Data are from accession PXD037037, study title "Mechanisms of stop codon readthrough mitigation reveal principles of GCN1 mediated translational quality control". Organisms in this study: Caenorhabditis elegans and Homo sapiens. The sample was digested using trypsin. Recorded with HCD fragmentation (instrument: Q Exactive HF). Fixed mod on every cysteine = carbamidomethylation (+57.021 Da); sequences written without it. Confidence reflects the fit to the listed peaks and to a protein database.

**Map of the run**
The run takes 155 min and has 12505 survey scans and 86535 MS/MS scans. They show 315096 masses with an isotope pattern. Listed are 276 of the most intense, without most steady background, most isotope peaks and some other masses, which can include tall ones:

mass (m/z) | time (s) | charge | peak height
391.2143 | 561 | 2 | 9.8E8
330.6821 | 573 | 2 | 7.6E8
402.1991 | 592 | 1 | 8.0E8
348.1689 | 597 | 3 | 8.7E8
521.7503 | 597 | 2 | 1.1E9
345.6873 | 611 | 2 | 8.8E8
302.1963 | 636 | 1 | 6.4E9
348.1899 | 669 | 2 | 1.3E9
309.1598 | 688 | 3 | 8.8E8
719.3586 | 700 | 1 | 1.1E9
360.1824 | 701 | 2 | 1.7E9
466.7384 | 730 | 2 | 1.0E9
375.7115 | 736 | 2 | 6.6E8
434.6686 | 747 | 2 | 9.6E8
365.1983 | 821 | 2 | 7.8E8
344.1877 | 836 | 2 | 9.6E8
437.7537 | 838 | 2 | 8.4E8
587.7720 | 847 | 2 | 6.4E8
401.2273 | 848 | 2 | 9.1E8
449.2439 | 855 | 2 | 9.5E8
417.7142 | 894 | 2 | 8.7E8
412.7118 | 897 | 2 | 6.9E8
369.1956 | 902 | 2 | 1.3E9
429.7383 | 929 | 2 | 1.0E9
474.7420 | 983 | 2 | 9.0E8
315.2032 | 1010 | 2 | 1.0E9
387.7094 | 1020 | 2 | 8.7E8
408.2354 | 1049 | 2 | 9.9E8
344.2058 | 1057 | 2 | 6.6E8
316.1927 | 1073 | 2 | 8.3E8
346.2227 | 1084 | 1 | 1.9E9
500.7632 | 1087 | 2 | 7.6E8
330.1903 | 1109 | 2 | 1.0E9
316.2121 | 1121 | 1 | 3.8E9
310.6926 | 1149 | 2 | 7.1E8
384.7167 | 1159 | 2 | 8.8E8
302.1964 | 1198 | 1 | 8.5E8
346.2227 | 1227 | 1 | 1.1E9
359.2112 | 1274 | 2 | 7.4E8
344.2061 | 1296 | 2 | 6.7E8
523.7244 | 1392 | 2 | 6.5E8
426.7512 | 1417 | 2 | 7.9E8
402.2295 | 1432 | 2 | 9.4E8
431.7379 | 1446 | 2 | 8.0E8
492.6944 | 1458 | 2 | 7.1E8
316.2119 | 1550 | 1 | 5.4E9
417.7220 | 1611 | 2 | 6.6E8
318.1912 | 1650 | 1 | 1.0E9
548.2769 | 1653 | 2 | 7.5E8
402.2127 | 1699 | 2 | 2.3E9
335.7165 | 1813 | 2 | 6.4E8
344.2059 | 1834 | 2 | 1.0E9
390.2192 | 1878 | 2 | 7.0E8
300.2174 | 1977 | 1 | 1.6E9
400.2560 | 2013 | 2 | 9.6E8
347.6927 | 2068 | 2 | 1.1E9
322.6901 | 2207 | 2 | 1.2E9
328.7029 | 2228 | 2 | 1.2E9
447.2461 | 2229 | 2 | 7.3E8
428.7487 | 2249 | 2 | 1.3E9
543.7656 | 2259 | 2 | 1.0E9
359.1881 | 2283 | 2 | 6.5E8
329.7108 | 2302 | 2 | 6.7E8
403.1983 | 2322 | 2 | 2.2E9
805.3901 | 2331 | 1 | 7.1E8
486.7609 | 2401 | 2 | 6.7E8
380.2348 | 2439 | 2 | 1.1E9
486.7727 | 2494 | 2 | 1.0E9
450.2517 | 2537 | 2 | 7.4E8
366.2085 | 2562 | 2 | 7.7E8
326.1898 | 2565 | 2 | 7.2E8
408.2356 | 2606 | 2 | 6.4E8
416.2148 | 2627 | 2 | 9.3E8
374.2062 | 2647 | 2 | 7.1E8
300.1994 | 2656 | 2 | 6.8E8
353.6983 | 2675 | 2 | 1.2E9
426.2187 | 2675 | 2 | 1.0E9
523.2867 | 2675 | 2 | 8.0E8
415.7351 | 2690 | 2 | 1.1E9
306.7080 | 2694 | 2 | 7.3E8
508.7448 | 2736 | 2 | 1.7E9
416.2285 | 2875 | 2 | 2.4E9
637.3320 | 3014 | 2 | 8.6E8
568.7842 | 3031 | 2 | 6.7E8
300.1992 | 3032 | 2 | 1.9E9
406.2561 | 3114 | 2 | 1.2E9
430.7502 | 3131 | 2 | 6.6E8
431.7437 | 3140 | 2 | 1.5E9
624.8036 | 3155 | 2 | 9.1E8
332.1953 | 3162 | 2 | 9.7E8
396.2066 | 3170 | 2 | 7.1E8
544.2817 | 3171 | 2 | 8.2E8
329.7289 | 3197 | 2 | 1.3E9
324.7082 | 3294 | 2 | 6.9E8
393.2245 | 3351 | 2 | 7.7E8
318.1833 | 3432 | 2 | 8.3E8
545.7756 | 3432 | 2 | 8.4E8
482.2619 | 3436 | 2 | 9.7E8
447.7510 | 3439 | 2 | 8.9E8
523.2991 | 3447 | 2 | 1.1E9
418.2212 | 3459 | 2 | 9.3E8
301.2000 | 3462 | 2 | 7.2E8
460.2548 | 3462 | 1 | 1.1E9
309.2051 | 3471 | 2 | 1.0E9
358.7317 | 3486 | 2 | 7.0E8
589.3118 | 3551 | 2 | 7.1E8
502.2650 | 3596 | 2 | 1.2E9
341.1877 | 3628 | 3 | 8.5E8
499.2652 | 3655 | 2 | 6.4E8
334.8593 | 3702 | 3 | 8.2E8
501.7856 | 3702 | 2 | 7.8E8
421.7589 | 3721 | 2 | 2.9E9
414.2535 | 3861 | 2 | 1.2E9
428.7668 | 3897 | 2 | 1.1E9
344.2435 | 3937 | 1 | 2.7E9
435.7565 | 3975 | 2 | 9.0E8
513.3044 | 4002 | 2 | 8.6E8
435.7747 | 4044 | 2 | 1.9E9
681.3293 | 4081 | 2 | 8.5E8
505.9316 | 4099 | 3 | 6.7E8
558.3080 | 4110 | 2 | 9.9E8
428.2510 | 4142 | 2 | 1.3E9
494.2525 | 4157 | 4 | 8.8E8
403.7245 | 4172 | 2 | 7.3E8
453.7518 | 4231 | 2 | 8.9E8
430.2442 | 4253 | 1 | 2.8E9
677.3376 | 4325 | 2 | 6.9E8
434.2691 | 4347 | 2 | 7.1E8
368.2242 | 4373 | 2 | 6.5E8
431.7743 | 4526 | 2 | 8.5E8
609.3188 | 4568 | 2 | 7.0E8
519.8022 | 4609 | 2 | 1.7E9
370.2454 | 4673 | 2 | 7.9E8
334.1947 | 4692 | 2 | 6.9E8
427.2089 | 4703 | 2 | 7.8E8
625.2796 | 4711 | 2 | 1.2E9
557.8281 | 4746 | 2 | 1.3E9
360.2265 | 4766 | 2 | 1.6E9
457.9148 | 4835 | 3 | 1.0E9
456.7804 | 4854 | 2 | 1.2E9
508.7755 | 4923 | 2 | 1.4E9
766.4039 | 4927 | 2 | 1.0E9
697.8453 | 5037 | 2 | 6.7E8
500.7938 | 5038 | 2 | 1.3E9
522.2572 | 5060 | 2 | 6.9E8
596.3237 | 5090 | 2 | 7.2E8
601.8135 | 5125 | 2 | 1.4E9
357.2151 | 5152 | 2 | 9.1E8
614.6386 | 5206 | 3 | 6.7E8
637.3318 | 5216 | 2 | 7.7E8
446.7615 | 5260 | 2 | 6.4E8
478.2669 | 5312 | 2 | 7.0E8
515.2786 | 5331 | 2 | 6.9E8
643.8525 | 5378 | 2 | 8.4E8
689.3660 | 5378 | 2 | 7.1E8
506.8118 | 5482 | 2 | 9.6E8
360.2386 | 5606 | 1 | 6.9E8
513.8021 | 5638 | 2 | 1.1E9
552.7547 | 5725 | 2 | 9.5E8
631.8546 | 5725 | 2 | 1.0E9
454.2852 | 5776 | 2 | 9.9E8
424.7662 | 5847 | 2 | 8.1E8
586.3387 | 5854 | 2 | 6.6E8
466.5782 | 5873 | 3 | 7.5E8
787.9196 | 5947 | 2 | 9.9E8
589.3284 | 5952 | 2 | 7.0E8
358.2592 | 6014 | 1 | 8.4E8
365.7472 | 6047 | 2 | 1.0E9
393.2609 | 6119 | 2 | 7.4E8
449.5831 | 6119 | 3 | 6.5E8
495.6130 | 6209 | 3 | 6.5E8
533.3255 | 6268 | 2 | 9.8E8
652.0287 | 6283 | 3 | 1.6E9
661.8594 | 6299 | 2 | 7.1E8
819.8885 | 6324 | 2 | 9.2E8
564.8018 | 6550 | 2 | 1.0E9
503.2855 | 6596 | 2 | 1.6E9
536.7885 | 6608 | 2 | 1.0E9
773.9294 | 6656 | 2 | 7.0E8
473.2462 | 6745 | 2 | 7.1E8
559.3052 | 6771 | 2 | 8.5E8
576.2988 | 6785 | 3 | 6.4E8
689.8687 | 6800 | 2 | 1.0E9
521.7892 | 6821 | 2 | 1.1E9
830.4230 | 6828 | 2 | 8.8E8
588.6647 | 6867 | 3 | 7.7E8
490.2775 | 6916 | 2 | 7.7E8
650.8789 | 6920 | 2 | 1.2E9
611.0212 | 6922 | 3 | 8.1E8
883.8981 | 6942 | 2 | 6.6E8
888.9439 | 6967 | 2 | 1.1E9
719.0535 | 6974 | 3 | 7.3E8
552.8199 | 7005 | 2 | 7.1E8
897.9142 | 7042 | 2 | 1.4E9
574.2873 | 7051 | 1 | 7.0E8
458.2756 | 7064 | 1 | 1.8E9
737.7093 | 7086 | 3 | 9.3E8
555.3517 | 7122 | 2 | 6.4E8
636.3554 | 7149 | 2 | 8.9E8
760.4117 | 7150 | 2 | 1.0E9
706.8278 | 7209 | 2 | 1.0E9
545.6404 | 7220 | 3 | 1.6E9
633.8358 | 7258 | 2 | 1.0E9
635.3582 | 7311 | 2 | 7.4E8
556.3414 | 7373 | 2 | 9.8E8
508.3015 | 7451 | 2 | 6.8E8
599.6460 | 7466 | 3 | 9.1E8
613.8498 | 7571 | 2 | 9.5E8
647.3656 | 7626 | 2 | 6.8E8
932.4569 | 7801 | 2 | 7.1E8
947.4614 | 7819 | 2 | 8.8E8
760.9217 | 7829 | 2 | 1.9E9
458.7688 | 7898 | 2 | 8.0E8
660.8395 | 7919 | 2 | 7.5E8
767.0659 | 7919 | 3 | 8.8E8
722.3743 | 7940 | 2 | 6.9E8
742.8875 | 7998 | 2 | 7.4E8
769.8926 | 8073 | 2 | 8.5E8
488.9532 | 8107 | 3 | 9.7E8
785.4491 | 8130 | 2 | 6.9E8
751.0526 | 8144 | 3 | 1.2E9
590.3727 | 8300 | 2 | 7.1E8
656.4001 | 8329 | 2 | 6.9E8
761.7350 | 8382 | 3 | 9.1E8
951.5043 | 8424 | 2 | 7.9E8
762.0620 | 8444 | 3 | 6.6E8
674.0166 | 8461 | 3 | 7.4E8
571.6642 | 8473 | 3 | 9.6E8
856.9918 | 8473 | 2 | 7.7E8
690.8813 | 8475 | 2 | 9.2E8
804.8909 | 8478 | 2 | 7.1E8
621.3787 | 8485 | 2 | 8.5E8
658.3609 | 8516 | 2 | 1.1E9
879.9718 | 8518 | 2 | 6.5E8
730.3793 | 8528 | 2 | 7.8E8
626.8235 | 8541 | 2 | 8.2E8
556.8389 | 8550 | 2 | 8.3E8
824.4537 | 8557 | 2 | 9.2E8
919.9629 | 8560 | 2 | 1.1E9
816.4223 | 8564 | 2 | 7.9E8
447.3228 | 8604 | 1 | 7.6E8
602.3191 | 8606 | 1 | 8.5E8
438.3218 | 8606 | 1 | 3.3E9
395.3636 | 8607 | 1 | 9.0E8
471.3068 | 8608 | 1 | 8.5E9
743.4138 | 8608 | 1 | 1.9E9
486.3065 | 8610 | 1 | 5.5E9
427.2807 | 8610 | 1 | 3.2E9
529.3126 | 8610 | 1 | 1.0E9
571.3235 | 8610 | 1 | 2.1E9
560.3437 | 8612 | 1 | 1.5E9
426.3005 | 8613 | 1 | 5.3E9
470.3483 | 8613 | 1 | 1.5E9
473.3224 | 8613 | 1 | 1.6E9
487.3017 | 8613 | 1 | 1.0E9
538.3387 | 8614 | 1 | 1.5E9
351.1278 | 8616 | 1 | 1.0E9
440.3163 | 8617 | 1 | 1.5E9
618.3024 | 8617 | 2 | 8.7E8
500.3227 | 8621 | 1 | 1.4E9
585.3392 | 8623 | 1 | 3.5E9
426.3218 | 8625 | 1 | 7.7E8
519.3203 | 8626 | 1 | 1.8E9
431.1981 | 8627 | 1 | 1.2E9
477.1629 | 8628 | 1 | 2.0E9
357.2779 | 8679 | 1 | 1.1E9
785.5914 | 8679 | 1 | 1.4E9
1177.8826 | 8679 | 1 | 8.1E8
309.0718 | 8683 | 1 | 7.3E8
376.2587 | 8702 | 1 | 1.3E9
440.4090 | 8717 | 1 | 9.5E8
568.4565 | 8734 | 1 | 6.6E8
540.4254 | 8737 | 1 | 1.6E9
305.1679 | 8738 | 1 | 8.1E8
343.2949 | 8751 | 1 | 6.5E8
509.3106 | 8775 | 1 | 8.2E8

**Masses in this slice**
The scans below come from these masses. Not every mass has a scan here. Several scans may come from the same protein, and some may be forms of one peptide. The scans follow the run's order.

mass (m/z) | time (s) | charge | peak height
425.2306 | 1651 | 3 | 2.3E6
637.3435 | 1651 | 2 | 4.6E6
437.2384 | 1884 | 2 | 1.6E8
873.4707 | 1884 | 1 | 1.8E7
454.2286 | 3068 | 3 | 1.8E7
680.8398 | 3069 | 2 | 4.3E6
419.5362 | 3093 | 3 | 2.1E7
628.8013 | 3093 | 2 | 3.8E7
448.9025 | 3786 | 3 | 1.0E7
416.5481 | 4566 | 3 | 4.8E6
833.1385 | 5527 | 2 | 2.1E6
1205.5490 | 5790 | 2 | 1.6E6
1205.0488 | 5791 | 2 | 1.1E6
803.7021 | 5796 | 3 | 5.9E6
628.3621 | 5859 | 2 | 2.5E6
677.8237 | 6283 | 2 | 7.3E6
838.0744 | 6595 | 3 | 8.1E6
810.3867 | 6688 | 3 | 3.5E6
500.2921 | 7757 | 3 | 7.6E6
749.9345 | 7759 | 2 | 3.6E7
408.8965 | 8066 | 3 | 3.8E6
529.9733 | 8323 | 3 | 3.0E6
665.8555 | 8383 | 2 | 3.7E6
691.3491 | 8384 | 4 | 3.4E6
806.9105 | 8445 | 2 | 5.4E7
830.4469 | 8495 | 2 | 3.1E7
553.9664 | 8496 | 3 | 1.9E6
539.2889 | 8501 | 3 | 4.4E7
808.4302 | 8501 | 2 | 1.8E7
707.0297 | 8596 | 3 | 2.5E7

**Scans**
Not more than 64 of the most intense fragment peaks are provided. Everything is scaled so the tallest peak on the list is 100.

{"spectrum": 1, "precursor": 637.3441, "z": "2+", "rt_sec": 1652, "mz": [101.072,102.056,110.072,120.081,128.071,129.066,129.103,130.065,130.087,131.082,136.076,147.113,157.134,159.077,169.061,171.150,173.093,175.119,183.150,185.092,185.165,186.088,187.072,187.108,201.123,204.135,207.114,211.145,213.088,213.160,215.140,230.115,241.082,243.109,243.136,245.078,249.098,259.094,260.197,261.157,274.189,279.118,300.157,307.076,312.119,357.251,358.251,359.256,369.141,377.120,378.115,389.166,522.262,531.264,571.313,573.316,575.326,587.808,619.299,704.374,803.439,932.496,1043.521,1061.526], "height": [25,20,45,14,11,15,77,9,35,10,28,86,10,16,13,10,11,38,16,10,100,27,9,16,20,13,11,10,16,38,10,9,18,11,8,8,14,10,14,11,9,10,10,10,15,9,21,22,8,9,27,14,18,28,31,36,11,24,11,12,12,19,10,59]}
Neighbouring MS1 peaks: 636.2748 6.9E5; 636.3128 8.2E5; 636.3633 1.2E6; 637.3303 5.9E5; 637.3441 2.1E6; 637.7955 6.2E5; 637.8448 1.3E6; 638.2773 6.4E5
First choice: VIEEVERQSGK - 99%
Source protein: Annexin (nex-3, Q27473)
Peak identities:
  147.113 y1
  204.135 y2
  575.326 y5
  704.374 y6
  803.439 y7
  1061.526 y9
  531.264 y9++
  587.808 y10++
  213.160 b2
  129.103 y1-H2O
  130.087 y1-NH3
  187.108 y2-NH3
  1043.521 y9-H2O
  522.262 y9-H2O++
  185.165 a2
  101.072 Q immonium
  102.056 E immonium

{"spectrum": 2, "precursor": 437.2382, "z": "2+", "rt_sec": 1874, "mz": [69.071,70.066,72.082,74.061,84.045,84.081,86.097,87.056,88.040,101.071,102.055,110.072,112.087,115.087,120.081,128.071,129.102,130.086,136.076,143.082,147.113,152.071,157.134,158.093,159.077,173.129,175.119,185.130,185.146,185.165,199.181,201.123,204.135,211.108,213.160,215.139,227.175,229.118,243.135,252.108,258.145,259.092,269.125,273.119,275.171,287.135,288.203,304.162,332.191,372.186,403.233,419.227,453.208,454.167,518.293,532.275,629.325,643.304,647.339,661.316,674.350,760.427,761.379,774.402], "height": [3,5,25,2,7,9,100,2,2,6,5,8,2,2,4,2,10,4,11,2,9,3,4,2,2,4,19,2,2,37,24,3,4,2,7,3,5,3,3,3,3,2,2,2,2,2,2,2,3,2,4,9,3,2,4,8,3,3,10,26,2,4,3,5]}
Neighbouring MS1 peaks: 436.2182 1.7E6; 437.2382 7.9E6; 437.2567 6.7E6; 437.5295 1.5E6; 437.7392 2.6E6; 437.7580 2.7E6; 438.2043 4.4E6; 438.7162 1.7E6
Against scan 1, this peptide measures about 400.21 Da lighter. Shared peaks include that scan's b2. Moved by the same mass: that scan's y5 to 175.119 (y1 here), y6 to 304.162 (y2 here), y7 to 403.233 (y3 here), y9 to 661.316 (y5 here).
First choice: VIEEVER - 98%
Source protein: Annexin (nex-3, Q27473)
Peak identities:
  175.119 y1
  304.162 y2
  403.233 y3
  532.275 y4
  661.316 y5
  774.402 y6
  213.160 b2
  158.093 y1-NH3
  287.135 y2-NH3
  643.304 y5-H2O
  185.165 a2
  201.123 int EV-CO
  211.108 int EV-H2O
  215.139 int IE-CO
  229.118 int EV
  243.135 int IE
  259.092 int EE
  72.082 V immonium
  84.045 E-H2O immonium
  86.097 L/I immonium
  102.055 E immonium
  112.087 R-NH3 immonium

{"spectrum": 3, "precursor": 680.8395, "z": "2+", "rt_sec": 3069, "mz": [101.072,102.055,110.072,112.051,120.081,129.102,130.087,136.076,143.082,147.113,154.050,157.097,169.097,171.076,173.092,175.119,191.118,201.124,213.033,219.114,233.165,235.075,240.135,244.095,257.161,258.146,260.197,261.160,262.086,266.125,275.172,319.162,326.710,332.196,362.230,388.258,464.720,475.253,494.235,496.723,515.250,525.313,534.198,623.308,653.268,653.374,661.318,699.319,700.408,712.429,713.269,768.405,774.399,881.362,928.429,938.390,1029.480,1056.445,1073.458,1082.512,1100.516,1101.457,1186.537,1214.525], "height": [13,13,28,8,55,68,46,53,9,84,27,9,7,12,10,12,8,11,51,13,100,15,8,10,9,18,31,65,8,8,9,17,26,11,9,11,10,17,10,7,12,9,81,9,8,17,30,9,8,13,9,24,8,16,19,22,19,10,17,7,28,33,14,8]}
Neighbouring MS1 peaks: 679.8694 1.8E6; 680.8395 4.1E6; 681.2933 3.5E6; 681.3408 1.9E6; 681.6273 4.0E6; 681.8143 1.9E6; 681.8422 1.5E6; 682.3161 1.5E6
First choice: IFATCN[+0.9840]GAHIQK - 99%
Source protein: Annexin (nex-3, Q27473)
Peak identities:
  147.113 y1
  275.172 y2
  388.258 y3
  525.313 y4
  653.374 y6
  768.405 y7
  928.429 y8
  464.720 y8++
  1029.480 y9
  1100.516 y10
  261.160 b2
  332.196 b3
  129.102 y1-H2O
  130.087 y1-NH3
  257.161 y2-H2O
  258.146 y2-NH3
  1082.512 y10-H2O
  233.165 a2
  173.092 int AT
  191.118 int FA-CO
  219.114 int FA
  244.095 int N[+0.9840]GA
  262.086 int TC
  266.125 int GAH
  101.072 Q immonium
  110.072 H immonium
  120.081 F immonium

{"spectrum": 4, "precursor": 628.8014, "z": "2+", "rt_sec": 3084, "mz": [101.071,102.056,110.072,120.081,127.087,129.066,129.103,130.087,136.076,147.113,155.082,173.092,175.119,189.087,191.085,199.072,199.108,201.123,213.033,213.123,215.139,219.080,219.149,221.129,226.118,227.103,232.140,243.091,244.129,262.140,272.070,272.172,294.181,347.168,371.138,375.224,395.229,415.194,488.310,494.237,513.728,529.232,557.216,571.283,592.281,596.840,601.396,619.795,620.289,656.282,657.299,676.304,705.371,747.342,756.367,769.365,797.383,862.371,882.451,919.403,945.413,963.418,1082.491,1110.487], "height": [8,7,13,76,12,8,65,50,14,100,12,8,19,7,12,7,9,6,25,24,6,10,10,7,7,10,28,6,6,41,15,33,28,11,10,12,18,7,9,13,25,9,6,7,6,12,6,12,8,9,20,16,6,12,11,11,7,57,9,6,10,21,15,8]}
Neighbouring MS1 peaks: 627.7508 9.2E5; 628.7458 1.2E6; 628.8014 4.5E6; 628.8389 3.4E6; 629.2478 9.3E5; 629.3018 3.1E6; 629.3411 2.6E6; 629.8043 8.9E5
First choice: REEGGFADTFK - 99%
Source protein: Annexin (nex-3, Q27473)
Peak identities:
  147.113 y1
  294.181 y2
  395.229 y3
  415.194 b3
  529.232 b5
  676.304 b6
  747.342 b7
  862.371 b8
  963.418 b9
  1110.487 b10
  129.103 y1-H2O
  130.087 y1-NH3
  945.413 b9-H2O
  1082.491 a10
  619.795 precursor-H2O++
  620.289 precursor-NH3++
  102.056 E immonium
  120.081 F immonium
Probable second peptide in the scan: M[+15.9949]ANSHVILIDK/2 at m/z 628.84, with b2 219.080, y2 262.140, y3 375.224, y4 488.310, b5 557.216, y5 601.396, b6 656.282, b7 769.365, b8 882.451

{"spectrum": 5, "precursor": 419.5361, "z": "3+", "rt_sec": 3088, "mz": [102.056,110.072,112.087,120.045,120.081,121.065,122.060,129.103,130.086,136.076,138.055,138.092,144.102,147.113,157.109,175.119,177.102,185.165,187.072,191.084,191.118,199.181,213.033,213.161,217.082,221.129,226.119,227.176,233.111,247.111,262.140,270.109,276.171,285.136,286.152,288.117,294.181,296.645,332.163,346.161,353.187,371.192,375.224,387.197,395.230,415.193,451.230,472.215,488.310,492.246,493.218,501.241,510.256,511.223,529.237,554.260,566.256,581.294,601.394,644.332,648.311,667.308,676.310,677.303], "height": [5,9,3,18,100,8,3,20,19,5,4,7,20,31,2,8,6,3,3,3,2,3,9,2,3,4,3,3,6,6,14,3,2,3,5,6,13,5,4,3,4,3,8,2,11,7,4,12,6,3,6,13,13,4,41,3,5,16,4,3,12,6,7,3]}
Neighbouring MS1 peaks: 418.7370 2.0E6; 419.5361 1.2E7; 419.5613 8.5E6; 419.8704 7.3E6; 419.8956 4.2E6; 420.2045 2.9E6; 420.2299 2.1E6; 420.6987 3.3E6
The same neutral mass as scan 4, in a different charge state and at about the same time. The peaks in common include that scan's b3, b5, b6, y1, y2 and y3.
First choice: REEGGFADTFK - 99%
Source protein: Annexin (nex-3, Q27473)
Peak identities:
  147.113 y1
  294.181 y2
  395.230 y3
  510.256 y4
  581.294 y5
  286.152 b2
  415.193 b3
  472.215 b4
  529.237 b5
  676.310 b6
  129.103 y1-H2O
  130.086 y1-NH3
  276.171 y2-H2O
  492.246 y4-H2O
  511.223 b5-H2O
  387.197 a3
  501.241 a5
  648.311 a6
  187.072 int EG
  217.082 int DT
  270.109 int ADT-H2O
  288.117 int ADT
  102.056 E immonium
  112.087 R-NH3 immonium
  120.081 F immonium

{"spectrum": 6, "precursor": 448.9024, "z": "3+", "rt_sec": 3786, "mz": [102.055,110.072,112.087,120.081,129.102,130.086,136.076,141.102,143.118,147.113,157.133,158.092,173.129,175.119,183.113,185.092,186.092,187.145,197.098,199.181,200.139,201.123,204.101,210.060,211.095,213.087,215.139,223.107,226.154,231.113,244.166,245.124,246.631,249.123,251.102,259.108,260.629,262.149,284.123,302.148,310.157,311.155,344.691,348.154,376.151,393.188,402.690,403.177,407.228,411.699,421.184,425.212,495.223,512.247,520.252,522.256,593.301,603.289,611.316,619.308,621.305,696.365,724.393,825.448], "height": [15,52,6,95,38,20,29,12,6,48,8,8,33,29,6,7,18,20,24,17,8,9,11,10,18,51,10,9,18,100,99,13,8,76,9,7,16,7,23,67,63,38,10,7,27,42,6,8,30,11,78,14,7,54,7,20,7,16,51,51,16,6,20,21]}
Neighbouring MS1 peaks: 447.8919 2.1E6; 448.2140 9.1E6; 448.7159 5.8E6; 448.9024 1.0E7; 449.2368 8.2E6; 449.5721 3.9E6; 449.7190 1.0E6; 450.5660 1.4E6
First choice: unidentified

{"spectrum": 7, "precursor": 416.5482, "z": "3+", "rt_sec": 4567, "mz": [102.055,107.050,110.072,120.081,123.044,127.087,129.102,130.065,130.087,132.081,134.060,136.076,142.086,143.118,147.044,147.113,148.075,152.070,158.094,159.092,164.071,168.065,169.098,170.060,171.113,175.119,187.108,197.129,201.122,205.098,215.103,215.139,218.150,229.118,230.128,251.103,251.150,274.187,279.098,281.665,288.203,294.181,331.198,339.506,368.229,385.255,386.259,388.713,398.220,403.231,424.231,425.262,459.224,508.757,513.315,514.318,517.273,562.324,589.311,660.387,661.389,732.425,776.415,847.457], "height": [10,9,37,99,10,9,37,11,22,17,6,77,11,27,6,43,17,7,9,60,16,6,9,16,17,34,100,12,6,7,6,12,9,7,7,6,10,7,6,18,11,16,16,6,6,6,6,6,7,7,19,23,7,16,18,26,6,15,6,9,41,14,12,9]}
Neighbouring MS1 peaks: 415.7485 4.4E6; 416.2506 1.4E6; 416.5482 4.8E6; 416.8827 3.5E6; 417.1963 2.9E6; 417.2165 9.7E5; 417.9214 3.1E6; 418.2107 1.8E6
First choice: DVWADVHHLR - 99%
Source protein: Cuticle collagen dpy-13 (dpy-13, P17657)
Peak identities:
  175.119 y1
  288.203 y2
  425.262 y3
  562.324 y4
  281.665 y4++
  661.389 y5
  331.198 y5++
  776.415 y6
  388.713 y6++
  847.457 y7
  424.231 y7++
  517.273 y8++
  215.103 b2
  158.094 y1-NH3
  508.757 y8-NH3++
  187.108 a2
  110.072 H immonium
  159.092 W immonium

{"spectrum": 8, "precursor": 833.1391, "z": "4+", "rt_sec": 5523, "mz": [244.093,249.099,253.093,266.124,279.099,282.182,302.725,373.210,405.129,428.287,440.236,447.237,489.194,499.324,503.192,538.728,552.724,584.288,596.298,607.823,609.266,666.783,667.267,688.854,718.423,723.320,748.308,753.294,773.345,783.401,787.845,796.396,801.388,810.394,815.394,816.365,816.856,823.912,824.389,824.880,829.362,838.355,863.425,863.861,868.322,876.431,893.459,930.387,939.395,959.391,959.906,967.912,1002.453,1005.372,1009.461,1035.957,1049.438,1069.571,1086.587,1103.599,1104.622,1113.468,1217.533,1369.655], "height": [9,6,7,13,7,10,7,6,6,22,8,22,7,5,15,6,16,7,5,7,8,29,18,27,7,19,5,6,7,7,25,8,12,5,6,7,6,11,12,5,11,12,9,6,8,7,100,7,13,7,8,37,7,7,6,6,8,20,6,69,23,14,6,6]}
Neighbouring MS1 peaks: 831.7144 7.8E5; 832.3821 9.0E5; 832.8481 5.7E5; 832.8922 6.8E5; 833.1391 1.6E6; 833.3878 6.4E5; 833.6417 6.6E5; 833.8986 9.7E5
First choice: HQGNNSDDHVIDIETSDGYQPIPENIHQR with an M+1 precursor - 99%
Source protein: 63 kDa sperm flagellar membrane protein (CELE_ZC247.1, G5EBP5)
Peak identities:
  440.236 y3
  796.396 y6
  893.459 y7
  447.237 y7++
  1103.599 y9
  266.124 b2
  753.294 b7
  868.322 b8
  1005.372 b9
  503.192 b9++
  552.724 b10++
  1217.533 b11
  609.266 b11++
  666.783 b12++
  723.320 b13++
  787.845 b14++
  838.355 b15++
  939.395 b17++
  967.912 b18++
  1049.438 b19++
  1113.468 b20++
  1009.461 b27+++
  876.431 y7-NH3
  1086.587 y9-NH3
  607.823 y10-NH3++
  688.854 y11-H2O++
  249.099 b2-NH3
  829.362 b15-H2O++
  930.387 b17-H2O++
  959.391 b18-NH3++
  244.093 int EN
  253.093 int DH

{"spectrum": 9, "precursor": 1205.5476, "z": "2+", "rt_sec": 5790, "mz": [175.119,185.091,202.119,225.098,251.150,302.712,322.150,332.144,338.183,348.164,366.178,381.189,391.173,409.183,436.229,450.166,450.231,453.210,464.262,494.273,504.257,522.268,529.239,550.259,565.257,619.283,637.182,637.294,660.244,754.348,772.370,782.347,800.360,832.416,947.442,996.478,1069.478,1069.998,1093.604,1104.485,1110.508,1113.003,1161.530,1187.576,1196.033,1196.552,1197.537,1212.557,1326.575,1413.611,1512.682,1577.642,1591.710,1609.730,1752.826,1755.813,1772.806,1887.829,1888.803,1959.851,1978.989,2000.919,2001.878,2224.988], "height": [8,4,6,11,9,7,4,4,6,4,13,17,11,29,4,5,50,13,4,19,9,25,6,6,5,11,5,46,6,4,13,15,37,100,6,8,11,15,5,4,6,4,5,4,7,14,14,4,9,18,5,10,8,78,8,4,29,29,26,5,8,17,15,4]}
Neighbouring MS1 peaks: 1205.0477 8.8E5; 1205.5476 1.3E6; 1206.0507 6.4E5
First choice: SPSHLDYPVSESYDGPLDSTSR with an M+1 precursor - 99%
Source protein: 63 kDa sperm flagellar membrane protein (CELE_ZC247.1, G5EBP5)
Peak identities:
  175.119 y1
  450.231 y4
  565.257 y5
  832.416 y8
  947.442 y9
  1110.508 y10
  1197.537 y11
  1326.575 y12
  1413.611 y13
  1512.682 y14
  1609.730 y15
  1772.806 y16
  1887.829 y17
  2000.919 y18
  1069.478 y19++
  2224.988 y20
  1113.003 y20++
  1161.530 y21++
  185.091 b2
  409.183 b4
  522.268 b5
  637.294 b6
  800.360 b7
  996.478 b9
  1212.557 b11
  1959.851 b18
  1591.710 y15-H2O
  1104.485 y20-NH3++
  391.173 b4-H2O
  504.257 b5-H2O
  619.283 b6-H2O
  782.347 b7-H2O
  381.189 a4
  494.273 a5
  1196.033 precursor-H2O++
  225.098 int SH
  251.150 int HL
  322.150 int PSH
  338.183 int SHL
  366.178 int HLD
  453.210 int SHLD
  529.239 int HLDY
  550.259 int PSHLD

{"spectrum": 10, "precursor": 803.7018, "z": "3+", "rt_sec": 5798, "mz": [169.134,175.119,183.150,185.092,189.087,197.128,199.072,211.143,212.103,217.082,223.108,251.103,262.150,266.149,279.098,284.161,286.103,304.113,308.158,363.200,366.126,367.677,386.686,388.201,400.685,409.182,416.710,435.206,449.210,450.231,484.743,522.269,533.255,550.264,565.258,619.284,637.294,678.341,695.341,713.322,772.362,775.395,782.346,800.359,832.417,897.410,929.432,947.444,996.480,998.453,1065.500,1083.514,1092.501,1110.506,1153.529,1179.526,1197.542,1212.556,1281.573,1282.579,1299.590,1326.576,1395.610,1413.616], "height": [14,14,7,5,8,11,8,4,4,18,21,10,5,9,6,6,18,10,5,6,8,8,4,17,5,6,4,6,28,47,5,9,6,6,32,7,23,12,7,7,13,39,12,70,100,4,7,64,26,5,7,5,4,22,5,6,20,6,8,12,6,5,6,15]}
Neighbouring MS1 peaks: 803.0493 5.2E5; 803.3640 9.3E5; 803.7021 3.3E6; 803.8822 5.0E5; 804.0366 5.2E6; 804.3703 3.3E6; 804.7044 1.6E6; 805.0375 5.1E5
First choice: SPSHLDYPVSESYDGPLDSTSR - 99%
Source protein: 63 kDa sperm flagellar membrane protein (CELE_ZC247.1, G5EBP5)
Peak identities:
  175.119 y1
  262.150 y2
  363.200 y3
  450.231 y4
  565.258 y5
  678.341 y6
  775.395 y7
  388.201 y7++
  832.417 y8
  416.710 y8++
  947.444 y9
  1110.506 y10
  1197.542 y11
  1326.576 y12
  1413.616 y13
  185.092 b2
  409.182 b4
  522.269 b5
  637.294 b6
  800.359 b7
  400.685 b7++
  897.410 b8
  449.210 b8++
  996.480 b9
  1083.514 b10
  1212.556 b11
  1299.590 b12
  929.432 y9-H2O
  1092.501 y10-H2O
  1179.526 y11-H2O
  1395.610 y13-H2O
  619.284 b6-H2O
  782.346 b7-H2O
  1065.500 b10-H2O
  533.255 b10-H2O++
  1281.573 b12-H2O
  772.362 a7
  169.134 int PV-CO
  183.150 int PL-CO
  189.087 int ST
  197.128 int PV
  199.072 int SE-H2O
  211.143 int PL
  217.082 int SE
  223.108 int SY-CO
  251.103 int SY
  266.149 int PVS-H2O
  279.098 int DY
  284.161 int PVS
  286.103 int SES-H2O
  304.113 int SES
  550.264 int PSHLD
  713.322 int PSHLDY
  1282.579 b12-H2O M+1

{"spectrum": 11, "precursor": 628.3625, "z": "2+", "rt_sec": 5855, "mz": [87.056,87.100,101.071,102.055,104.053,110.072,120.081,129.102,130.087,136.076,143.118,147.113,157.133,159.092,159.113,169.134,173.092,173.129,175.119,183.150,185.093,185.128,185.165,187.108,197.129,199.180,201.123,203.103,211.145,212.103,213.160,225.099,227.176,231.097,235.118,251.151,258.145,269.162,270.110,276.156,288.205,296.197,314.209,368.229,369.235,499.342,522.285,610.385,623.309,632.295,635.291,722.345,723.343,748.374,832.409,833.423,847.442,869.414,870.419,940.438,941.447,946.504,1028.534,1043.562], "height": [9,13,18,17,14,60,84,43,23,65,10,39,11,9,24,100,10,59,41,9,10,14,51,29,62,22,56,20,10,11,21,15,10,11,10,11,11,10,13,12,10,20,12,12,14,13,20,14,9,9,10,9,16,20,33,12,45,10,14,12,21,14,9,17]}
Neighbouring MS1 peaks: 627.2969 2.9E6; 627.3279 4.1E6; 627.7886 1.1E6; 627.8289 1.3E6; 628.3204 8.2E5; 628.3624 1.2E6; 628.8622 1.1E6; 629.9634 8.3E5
First choice: VIPVVIEETEK - 99%
Source protein: 63 kDa sperm flagellar membrane protein (CELE_ZC247.1, G5EBP5)
Peak identities:
  147.113 y1
  276.156 y2
  635.291 y5
  748.374 y6
  847.442 y7
  946.504 y8
  1043.562 y9
  522.285 y9++
  213.160 b2
  129.102 y1-H2O
  130.087 y1-NH3
  258.145 y2-H2O
  185.165 a2
  102.055 E immonium

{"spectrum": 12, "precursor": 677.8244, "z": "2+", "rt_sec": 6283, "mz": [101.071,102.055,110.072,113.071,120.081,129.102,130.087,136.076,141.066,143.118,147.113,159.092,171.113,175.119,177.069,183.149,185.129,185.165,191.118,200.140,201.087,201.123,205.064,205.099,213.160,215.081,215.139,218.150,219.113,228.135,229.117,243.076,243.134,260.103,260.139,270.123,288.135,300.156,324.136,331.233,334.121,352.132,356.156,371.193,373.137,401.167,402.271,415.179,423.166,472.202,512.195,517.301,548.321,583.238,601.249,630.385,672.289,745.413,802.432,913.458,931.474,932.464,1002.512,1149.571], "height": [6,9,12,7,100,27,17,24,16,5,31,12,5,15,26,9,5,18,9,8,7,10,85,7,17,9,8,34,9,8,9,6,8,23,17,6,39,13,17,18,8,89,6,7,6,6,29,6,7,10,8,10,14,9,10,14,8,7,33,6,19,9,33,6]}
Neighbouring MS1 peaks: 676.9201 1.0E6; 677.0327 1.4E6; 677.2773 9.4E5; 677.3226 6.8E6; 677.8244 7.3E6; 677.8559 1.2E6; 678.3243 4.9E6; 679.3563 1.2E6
First choice: not identified

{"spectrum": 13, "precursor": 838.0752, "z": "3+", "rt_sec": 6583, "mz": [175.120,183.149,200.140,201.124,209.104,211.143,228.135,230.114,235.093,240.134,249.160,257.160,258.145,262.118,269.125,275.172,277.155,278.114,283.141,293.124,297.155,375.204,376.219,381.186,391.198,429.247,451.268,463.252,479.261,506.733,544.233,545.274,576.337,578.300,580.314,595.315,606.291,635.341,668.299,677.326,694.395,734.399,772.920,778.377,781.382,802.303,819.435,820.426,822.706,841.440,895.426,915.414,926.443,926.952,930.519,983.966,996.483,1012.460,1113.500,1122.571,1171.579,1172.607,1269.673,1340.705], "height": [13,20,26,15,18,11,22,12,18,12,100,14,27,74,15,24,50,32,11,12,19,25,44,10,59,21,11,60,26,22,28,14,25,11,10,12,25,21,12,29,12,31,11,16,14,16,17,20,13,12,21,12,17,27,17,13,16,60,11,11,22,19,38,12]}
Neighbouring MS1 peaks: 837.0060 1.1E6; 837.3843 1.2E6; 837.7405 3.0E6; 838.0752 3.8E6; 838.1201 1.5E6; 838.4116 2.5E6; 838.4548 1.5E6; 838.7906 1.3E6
First choice: IYNISVGHATDLNTPIEEHATSE with an M+1 precursor - 90%
Source protein: Innexin-16 (inx-16, O61787)
Peak identities:
  235.093 y2
  544.233 y5
  915.414 y8
  1012.460 y9
  506.733 y9++
  1113.500 y10
  277.155 b2
  391.198 b3
  1171.579 b11
  249.160 a2
  381.186 int SVGH
  606.291 int PIEEH
  677.326 int PIEEHA

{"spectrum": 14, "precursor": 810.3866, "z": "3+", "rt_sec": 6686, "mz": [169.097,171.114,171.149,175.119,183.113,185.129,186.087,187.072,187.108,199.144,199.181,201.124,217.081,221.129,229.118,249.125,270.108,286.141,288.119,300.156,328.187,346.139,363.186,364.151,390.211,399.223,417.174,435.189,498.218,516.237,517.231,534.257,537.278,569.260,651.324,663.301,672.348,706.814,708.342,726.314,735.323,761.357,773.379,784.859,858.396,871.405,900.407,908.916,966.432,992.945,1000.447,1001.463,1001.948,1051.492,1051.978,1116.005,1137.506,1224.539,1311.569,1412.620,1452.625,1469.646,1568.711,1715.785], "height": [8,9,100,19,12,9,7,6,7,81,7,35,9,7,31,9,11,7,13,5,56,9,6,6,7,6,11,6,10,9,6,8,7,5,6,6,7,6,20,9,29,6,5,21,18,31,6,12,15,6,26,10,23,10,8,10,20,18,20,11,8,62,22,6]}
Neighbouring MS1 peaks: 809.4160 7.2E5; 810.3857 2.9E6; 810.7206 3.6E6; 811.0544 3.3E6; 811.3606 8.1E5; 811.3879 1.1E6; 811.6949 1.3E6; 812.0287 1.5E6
First choice: VVEVADTFVGTSSHEYGNFTNR - 99%
Source protein: Apical junction molecule ajm-1 (ajm-1, A0A1C3NSL9)
Peak identities:
  175.119 y1
  390.211 y3
  537.278 y4
  651.324 y5
  708.342 y6
  871.405 y7
  1000.447 y8
  1137.506 y9
  569.260 y9++
  1224.539 y10
  1311.569 y11
  1412.620 y12
  706.814 y12++
  1469.646 y13
  735.323 y13++
  1568.711 y14
  784.859 y14++
  1715.785 y15
  858.396 y15++
  908.916 y16++
  966.432 y17++
  1001.948 y18++
  1051.492 y19++
  1116.005 y20++
  199.144 b2
  328.187 b3
  1452.625 y13-NH3
  726.314 y13-H2O++
  900.407 y16-NH3++
  992.945 y18-H2O++
  171.149 a2
  171.114 int VA
  187.072 int AD
  201.124 int VE-CO
  217.081 int DT
  221.129 int TF-CO
  229.118 int VE
  249.125 int TF
  270.108 int ADT-H2O
  286.141 int VAD
  288.119 int ADT
  300.156 int EVA
  346.139 int DTF-H2O
  364.151 int DTF
  399.223 int VEVA
  435.189 int ADTF

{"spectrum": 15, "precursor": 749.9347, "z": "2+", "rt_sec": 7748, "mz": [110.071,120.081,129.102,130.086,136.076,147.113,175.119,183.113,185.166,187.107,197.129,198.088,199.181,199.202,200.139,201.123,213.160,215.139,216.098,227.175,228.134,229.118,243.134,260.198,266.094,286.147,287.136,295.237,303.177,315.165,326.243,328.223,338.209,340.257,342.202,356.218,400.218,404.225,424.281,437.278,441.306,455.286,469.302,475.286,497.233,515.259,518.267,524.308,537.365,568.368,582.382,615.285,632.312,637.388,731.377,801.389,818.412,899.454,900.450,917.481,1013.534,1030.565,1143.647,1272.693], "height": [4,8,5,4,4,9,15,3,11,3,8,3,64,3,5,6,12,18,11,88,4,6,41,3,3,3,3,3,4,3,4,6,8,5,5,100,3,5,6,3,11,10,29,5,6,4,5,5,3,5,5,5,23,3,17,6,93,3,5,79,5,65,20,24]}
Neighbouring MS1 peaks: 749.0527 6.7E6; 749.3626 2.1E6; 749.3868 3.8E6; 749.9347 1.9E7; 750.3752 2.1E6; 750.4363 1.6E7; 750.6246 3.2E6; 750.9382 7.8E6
First choice: ILEILVSVNNTQR - 99%
Source protein: Annexin (nex-3, Q27473)
Peak identities:
  175.119 y1
  303.177 y2
  404.225 y3
  518.267 y4
  632.312 y5
  731.377 y6
  818.412 y7
  917.481 y8
  1030.565 y9
  1143.647 y10
  1272.693 y11
  227.175 b2
  356.218 b3
  469.302 b4
  582.382 b5
  286.147 y2-NH3
  615.285 y5-NH3
  801.389 y7-NH3
  900.450 y8-NH3
  1013.534 y9-NH3
  338.209 b3-H2O
  199.181 a2
  328.223 a3
  441.306 a4
  185.166 int LV-CO
  187.107 int VS
  198.088 int NT-H2O
  213.160 int LV
  215.139 int LE-CO
  216.098 int NT
  243.134 int LE
  326.243 int ILV
  400.218 int VSVN
  455.286 int EILV

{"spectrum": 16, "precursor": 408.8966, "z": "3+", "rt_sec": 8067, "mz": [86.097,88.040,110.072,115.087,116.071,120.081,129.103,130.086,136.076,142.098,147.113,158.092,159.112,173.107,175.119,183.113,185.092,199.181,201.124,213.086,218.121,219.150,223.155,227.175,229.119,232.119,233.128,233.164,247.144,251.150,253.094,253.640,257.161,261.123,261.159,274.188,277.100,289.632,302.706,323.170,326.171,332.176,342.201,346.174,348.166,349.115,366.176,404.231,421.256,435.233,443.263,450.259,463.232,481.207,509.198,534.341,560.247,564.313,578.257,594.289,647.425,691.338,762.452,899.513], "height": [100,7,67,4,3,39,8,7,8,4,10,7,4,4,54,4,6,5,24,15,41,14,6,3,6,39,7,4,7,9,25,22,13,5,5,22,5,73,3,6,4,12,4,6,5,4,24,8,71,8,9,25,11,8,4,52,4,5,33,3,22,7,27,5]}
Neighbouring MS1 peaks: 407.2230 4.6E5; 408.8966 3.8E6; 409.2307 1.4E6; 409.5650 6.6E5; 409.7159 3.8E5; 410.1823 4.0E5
First choice: PDLHDLLFVR - 99%
Source protein: Conserved regulator of innate immunity protein 3 (cri-3, Q21018)
Peak identities:
  175.119 y1
  274.188 y2
  421.256 y3
  534.341 y4
  647.425 y5
  762.452 y6
  899.513 y7
  450.259 y7++
  564.313 y9++
  213.086 b2
  326.171 b3
  463.232 b4
  232.119 b4++
  578.257 b5
  289.632 b5++
  691.338 b6
  346.174 b6++
  158.092 y1-NH3
  257.161 y2-NH3
  404.231 y3-NH3
  560.247 b5-H2O
  185.092 a2
  435.233 a4
  199.181 int LL-CO
  201.124 int DL-CO
  219.150 int FV-CO
  223.155 int LH-CO
  227.175 int LL
  229.119 int DL
  233.164 int LF-CO
  247.144 int FV
  251.150 int LH
  253.094 int HD
  261.159 int LF
  342.201 int DLL
  366.176 int DLH
  481.207 int DLHD
  86.097 L/I immonium
  88.040 D immonium
  110.072 H immonium
  120.081 F immonium

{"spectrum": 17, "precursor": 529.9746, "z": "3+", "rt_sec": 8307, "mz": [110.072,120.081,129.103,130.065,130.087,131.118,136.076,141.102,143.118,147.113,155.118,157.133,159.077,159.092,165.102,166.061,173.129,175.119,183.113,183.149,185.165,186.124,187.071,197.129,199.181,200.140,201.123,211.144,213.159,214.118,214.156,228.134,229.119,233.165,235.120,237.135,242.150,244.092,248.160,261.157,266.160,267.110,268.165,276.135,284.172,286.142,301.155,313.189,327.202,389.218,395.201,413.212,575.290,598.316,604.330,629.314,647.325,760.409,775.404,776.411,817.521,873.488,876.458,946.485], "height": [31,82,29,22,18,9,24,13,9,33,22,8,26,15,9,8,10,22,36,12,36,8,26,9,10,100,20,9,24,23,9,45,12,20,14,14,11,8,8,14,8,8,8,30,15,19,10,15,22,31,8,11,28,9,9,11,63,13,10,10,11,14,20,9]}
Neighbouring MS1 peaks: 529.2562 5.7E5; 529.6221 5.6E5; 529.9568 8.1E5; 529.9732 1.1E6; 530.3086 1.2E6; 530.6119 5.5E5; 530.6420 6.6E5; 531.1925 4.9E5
First choice: NLVLFQLLPHEHK - 99%
Source protein: Pre-rRNA-processing protein TSR1 homolog (tag-151, Q19329)
Peak identities:
  147.113 y1
  284.172 y2
  413.212 y3
  647.325 y5
  760.409 y6
  873.488 y7
  228.134 b2
  327.202 b3
  129.103 y1-H2O
  130.087 y1-NH3
  266.160 y2-H2O
  395.201 y3-H2O
  629.314 y5-H2O
  200.140 a2
  389.218 int LFQ
  110.072 H immonium
  120.081 F immonium
Probable second peptide in the scan: DAVVNVITSISNAQR/3 at m/z 529.62, with y1 175.119, b2 187.071, b3 286.142, y5 575.290, b6 598.316, y7 775.404, y8 876.458

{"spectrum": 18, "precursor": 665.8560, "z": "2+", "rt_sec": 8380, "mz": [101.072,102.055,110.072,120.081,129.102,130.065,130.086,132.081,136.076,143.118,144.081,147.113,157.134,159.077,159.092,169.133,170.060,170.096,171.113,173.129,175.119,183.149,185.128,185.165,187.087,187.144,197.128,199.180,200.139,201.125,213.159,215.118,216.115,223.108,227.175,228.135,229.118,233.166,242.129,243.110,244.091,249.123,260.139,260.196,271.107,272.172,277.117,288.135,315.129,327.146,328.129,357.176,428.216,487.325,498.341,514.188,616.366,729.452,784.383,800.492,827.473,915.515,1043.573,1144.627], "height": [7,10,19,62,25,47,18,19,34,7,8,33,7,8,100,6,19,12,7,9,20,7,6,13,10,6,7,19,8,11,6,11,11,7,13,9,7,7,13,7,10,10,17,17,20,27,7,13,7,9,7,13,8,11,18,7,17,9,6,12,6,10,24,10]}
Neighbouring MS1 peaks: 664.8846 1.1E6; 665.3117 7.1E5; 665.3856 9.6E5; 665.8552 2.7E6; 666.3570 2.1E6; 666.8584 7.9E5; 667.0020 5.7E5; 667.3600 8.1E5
First choice: WTGADAIENIIK - 99%
Source protein: Probable DNA polymerase delta small subunit (F12F6.7, Q19366)
Peak identities:
  147.113 y1
  260.196 y2
  487.325 y4
  616.366 y5
  729.452 y6
  800.492 y7
  915.515 y8
  1043.573 y10
  1144.627 y11
  288.135 b2
  129.102 y1-H2O
  130.086 y1-NH3
  327.146 b3-H2O
  260.139 a2
  315.129 int GADA
  357.176 int IEN
  428.216 int AIEN
  102.055 E immonium
  159.092 W immonium

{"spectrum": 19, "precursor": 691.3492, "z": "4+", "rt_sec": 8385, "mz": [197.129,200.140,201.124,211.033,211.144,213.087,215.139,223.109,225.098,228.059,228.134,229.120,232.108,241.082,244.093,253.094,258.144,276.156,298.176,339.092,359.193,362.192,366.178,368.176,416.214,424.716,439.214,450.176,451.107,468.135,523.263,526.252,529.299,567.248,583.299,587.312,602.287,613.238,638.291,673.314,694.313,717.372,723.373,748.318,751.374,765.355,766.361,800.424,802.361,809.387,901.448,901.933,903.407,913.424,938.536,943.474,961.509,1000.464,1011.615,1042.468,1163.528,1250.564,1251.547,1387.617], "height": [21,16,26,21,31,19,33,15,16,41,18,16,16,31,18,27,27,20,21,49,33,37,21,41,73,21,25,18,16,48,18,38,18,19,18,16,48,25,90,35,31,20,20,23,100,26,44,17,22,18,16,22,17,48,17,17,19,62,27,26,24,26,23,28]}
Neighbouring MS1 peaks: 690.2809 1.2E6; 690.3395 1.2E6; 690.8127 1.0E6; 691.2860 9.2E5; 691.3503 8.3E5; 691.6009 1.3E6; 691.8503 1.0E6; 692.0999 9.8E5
First choice: ASNIHDIPLTTLVHSYPTEFSYEK - 99%
Source protein: 63 kDa sperm flagellar membrane protein (CELE_ZC247.1, G5EBP5)
Peak identities:
  276.156 y2
  439.214 y3
  526.252 y4
  673.314 y5
  802.361 y6
  903.407 y7
  1000.464 y8
  1163.528 y9
  1250.564 y10
  1387.617 y11
  694.313 y11++
  901.448 y15++
  523.263 b5
  638.291 b6
  751.374 b7
  424.716 b8++
  961.509 b9
  800.424 b15++
  258.144 y2-H2O
  366.178 int IHD

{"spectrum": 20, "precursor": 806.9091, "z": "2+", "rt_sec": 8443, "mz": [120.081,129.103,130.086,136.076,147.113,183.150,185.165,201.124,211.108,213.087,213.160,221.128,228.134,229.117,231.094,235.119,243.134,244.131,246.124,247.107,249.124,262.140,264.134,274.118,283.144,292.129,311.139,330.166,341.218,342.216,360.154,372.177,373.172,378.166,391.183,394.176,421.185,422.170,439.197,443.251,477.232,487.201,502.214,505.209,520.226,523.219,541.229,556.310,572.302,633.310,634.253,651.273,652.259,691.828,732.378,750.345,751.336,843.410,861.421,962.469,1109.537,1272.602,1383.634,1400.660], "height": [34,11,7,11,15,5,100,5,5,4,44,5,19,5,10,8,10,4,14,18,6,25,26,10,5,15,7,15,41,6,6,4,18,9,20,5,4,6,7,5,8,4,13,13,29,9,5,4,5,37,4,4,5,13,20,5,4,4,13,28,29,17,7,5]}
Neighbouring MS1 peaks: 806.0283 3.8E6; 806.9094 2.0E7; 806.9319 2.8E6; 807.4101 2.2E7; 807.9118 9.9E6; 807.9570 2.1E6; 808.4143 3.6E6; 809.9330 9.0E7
First choice: LVQYFTEVLEEDK - 99%
Source protein: V-type proton ATPase subunit C (vha-11, Q9XXU9)
Peak identities:
  147.113 y1
  262.140 y2
  391.183 y3
  520.226 y4
  633.310 y5
  732.378 y6
  861.421 y7
  962.469 y8
  1109.537 y9
  1272.602 y10
  1400.660 y11
  213.160 b2
  341.218 b3
  129.103 y1-H2O
  130.086 y1-NH3
  244.131 y2-H2O
  373.172 y3-H2O
  502.214 y4-H2O
  843.410 y7-H2O
  1383.634 y11-NH3
  691.828 y11-H2O++
  185.165 a2
  201.124 int EV-CO
  211.108 int EV-H2O
  221.128 int FT-CO
  228.134 int VQ
  229.117 int EV
  243.134 int LE
  249.124 int FT
  264.134 int QY-CO
  283.144 int YF-CO
  292.129 int QY
  311.139 int YF
  330.166 int TEV
  360.154 int FTE-H2O
  372.177 int LEE
  378.166 int FTE
  439.197 int QYF
  443.251 int TEVL
  477.232 int FTEV
  487.201 int LEED
  541.229 int YFTE
  120.081 F immonium
  136.076 Y immonium

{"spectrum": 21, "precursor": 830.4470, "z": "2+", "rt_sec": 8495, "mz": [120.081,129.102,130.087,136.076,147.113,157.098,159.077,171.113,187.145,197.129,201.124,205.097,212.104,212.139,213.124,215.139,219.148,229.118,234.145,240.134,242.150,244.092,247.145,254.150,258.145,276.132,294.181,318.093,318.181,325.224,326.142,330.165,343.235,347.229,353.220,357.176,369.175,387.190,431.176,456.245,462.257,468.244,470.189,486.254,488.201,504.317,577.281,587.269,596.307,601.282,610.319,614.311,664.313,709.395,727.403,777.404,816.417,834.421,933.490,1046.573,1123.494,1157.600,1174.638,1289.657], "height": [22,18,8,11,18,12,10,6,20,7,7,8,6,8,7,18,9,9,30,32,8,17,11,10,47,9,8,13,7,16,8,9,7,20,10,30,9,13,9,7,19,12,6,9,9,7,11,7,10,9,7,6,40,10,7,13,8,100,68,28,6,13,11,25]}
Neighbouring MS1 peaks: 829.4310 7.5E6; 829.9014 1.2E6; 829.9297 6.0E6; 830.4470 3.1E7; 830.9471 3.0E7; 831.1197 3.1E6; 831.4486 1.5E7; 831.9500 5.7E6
First choice: VGTLDQLVGLSDDLSK - 99%
Source protein: V-type proton ATPase subunit C (vha-11, Q9XXU9)
Peak identities:
  147.113 y1
  234.145 y2
  347.229 y3
  462.257 y4
  577.281 y5
  664.313 y6
  777.404 y7
  834.421 y8
  933.490 y9
  1046.573 y10
  1174.638 y11
  1289.657 y12
  157.098 b2
  258.145 b3
  486.254 b5
  614.311 b6
  727.403 b7
  130.087 y1-NH3
  816.417 y8-H2O
  1157.600 y11-NH3
  240.134 b3-H2O
  353.220 b4-H2O
  468.244 b5-H2O
  596.307 b6-H2O
  709.395 b7-H2O
  129.102 a2
  159.077 int GT
  171.113 int GL
  187.145 int TL-CO
  197.129 int TL-H2O
  201.124 int LS
  215.139 int TL
  229.118 int LD
  242.150 int QL
  244.092 int DQ
  318.093 int SDD
  330.165 int TLD
  357.176 int LDQ
  387.190 int GTLD
  431.176 int LSDD
  456.245 int DQLV

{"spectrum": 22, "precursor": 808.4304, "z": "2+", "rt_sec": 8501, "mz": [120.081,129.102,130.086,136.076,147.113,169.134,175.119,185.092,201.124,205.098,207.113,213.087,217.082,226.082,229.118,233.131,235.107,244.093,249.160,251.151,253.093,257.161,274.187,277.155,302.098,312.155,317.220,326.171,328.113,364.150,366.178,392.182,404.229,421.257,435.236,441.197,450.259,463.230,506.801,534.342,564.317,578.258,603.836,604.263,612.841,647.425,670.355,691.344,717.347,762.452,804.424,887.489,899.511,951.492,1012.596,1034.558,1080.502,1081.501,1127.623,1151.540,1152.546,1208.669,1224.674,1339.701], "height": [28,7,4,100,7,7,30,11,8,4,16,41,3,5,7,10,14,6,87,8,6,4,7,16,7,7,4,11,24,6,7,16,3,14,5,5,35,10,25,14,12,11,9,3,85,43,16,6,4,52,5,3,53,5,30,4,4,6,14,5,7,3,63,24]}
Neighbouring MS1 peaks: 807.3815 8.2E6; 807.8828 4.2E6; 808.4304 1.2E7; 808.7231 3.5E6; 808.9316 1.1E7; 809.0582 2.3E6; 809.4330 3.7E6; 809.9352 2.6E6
Compared with scan 16, the neutral mass is about 391.18 Da heavier. The peaks in common include that scan's y2, y3, y4, y5, y6, y7, y7++ and y9++. Shifted by that mass: scan 16's b2 to 604.263 (b5 here), b3 to 717.347 (b6 here).
First choice: YIDPDLHDLLFVR - 99%
Source protein: Conserved regulator of innate immunity protein 3 (cri-3, Q21018)
Peak identities:
  175.119 y1
  274.187 y2
  421.257 y3
  534.342 y4
  647.425 y5
  762.452 y6
  899.511 y7
  450.259 y7++
  1012.596 y8
  506.801 y8++
  1127.623 y9
  564.317 y9++
  1224.674 y10
  612.841 y10++
  1339.701 y11
  670.355 y11++
  277.155 b2
  392.182 b3
  604.263 b5
  717.347 b6
  257.161 y2-NH3
  404.229 y3-NH3
  603.836 y10-H2O++
  249.160 a2
  185.092 int DP-CO
  201.124 int ID-CO
  213.087 int DP
  229.118 int ID
  251.151 int LH
  253.093 int HD
  326.171 int IDP
  328.113 int DPD
  366.178 int DLH
  441.197 int IDPD
  463.230 int PDLH
  578.258 int PDLHD
  691.344 int PDLHDL
  120.081 F immonium
  136.076 Y immonium

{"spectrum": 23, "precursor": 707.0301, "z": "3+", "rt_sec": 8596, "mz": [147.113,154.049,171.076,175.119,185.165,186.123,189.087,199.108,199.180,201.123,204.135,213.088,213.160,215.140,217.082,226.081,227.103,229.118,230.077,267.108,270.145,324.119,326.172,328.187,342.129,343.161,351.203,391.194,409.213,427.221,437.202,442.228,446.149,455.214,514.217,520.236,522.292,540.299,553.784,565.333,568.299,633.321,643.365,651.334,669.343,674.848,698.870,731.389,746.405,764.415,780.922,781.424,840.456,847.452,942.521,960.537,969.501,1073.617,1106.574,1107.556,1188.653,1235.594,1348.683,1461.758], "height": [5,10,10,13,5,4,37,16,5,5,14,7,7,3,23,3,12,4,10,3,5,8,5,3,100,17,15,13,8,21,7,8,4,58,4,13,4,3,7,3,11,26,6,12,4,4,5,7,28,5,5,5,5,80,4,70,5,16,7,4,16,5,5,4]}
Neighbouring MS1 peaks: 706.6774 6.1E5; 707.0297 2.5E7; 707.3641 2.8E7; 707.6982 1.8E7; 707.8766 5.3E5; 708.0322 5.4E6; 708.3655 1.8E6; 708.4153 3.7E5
First choice: SENDLVIIEHEFQTLFGK - 99%
Source protein: Annexin (nex-3, Q27473)
Peak identities:
  147.113 y1
  204.135 y2
  351.203 y3
  565.333 y5
  840.456 y7
  969.501 y8
  1106.574 y9
  553.784 y9++
  1235.594 y10
  1348.683 y11
  674.848 y11++
  1461.758 y12
  731.389 y12++
  780.922 y13++
  217.082 b2
  446.149 b4
  186.123 y2-H2O
  189.087 a2
  781.424 y13++ M+1

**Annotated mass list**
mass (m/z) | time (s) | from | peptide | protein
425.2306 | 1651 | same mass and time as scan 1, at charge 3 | VIEEVERQSGK | nex-3
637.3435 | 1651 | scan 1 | VIEEVERQSGK | nex-3
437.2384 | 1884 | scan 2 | VIEEVER | nex-3
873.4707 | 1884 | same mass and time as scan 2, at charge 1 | VIEEVER | nex-3
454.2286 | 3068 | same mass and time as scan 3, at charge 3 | IFATCN[+0.9840]GAHIQK | nex-3
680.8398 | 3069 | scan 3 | IFATCN[+0.9840]GAHIQK | nex-3
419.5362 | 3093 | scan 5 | REEGGFADTFK | nex-3
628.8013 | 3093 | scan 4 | REEGGFADTFK | nex-3
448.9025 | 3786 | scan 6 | unknown | -
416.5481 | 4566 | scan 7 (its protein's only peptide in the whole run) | DVWADVHHLR | dpy-13 (rests on one peptide)
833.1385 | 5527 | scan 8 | HQGNNSDDHVIDIETSDGYQPIPENIHQR with an M+1 precursor | 63 kDa sperm flagellar membrane protein (G5EBP5)
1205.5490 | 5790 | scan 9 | SPSHLDYPVSESYDGPLDSTSR with an M+1 precursor | 63 kDa sperm flagellar membrane protein (G5EBP5)
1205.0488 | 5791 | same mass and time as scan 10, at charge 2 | SPSHLDYPVSESYDGPLDSTSR | 63 kDa sperm flagellar membrane protein (G5EBP5)
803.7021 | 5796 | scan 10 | SPSHLDYPVSESYDGPLDSTSR | 63 kDa sperm flagellar membrane protein (G5EBP5)
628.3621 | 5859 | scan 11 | VIPVVIEETEK | 63 kDa sperm flagellar membrane protein (G5EBP5)
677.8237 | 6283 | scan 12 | unknown | -
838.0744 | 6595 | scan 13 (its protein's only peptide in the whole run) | IYNISVGHATDLNTPIEEHATSE with an M+1 precursor | inx-16 (rests on one peptide)
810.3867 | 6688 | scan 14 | VVEVADTFVGTSSHEYGNFTNR | ajm-1
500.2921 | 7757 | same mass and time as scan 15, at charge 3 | ILEILVSVNNTQR | nex-3
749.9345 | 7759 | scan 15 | ILEILVSVNNTQR | nex-3
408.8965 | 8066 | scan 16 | PDLHDLLFVR | cri-3
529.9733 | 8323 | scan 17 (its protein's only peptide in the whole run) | NLVLFQLLPHEHK | tag-151 (rests on one peptide)
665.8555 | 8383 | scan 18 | WTGADAIENIIK | F12F6.7
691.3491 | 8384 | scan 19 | ASNIHDIPLTTLVHSYPTEFSYEK | 63 kDa sperm flagellar membrane protein (G5EBP5)
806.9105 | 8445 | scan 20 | LVQYFTEVLEEDK | vha-11
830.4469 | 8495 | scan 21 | VGTLDQLVGLSDDLSK | vha-11
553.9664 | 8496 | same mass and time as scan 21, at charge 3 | VGTLDQLVGLSDDLSK | vha-11
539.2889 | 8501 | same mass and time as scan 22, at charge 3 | YIDPDLHDLLFVR | cri-3
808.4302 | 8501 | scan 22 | YIDPDLHDLLFVR | cri-3
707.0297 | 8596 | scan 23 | SENDLVIIEHEFQTLFGK | nex-3

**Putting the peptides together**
- Scans 1, 2, 3, 4, 5, 15 and 23: 6 peptides of Annexin (nex-3, Q27473). These scans cover residues 33-45, 156-166, 192-214 and 272-289 of its 317 residues.
- Scans 8, 9, 10, 11 and 19: 4 peptides of 63 kDa sperm flagellar membrane protein (CELE_ZC247.1, G5EBP5). These scans cover residues 390-411, 440-450, 1863-1886 and 3990-4018 of its 4389 residues.
- Scans 16 and 22: 2 peptides of Conserved regulator of innate immunity protein 3 (cri-3, Q21018). These scans cover residues 184-196 of its 236 residues.
- Scans 20 and 21: 2 peptides of V-type proton ATPase subunit C (vha-11, Q9XXU9). These scans cover residues 47-62 and 74-86 of its 384 residues.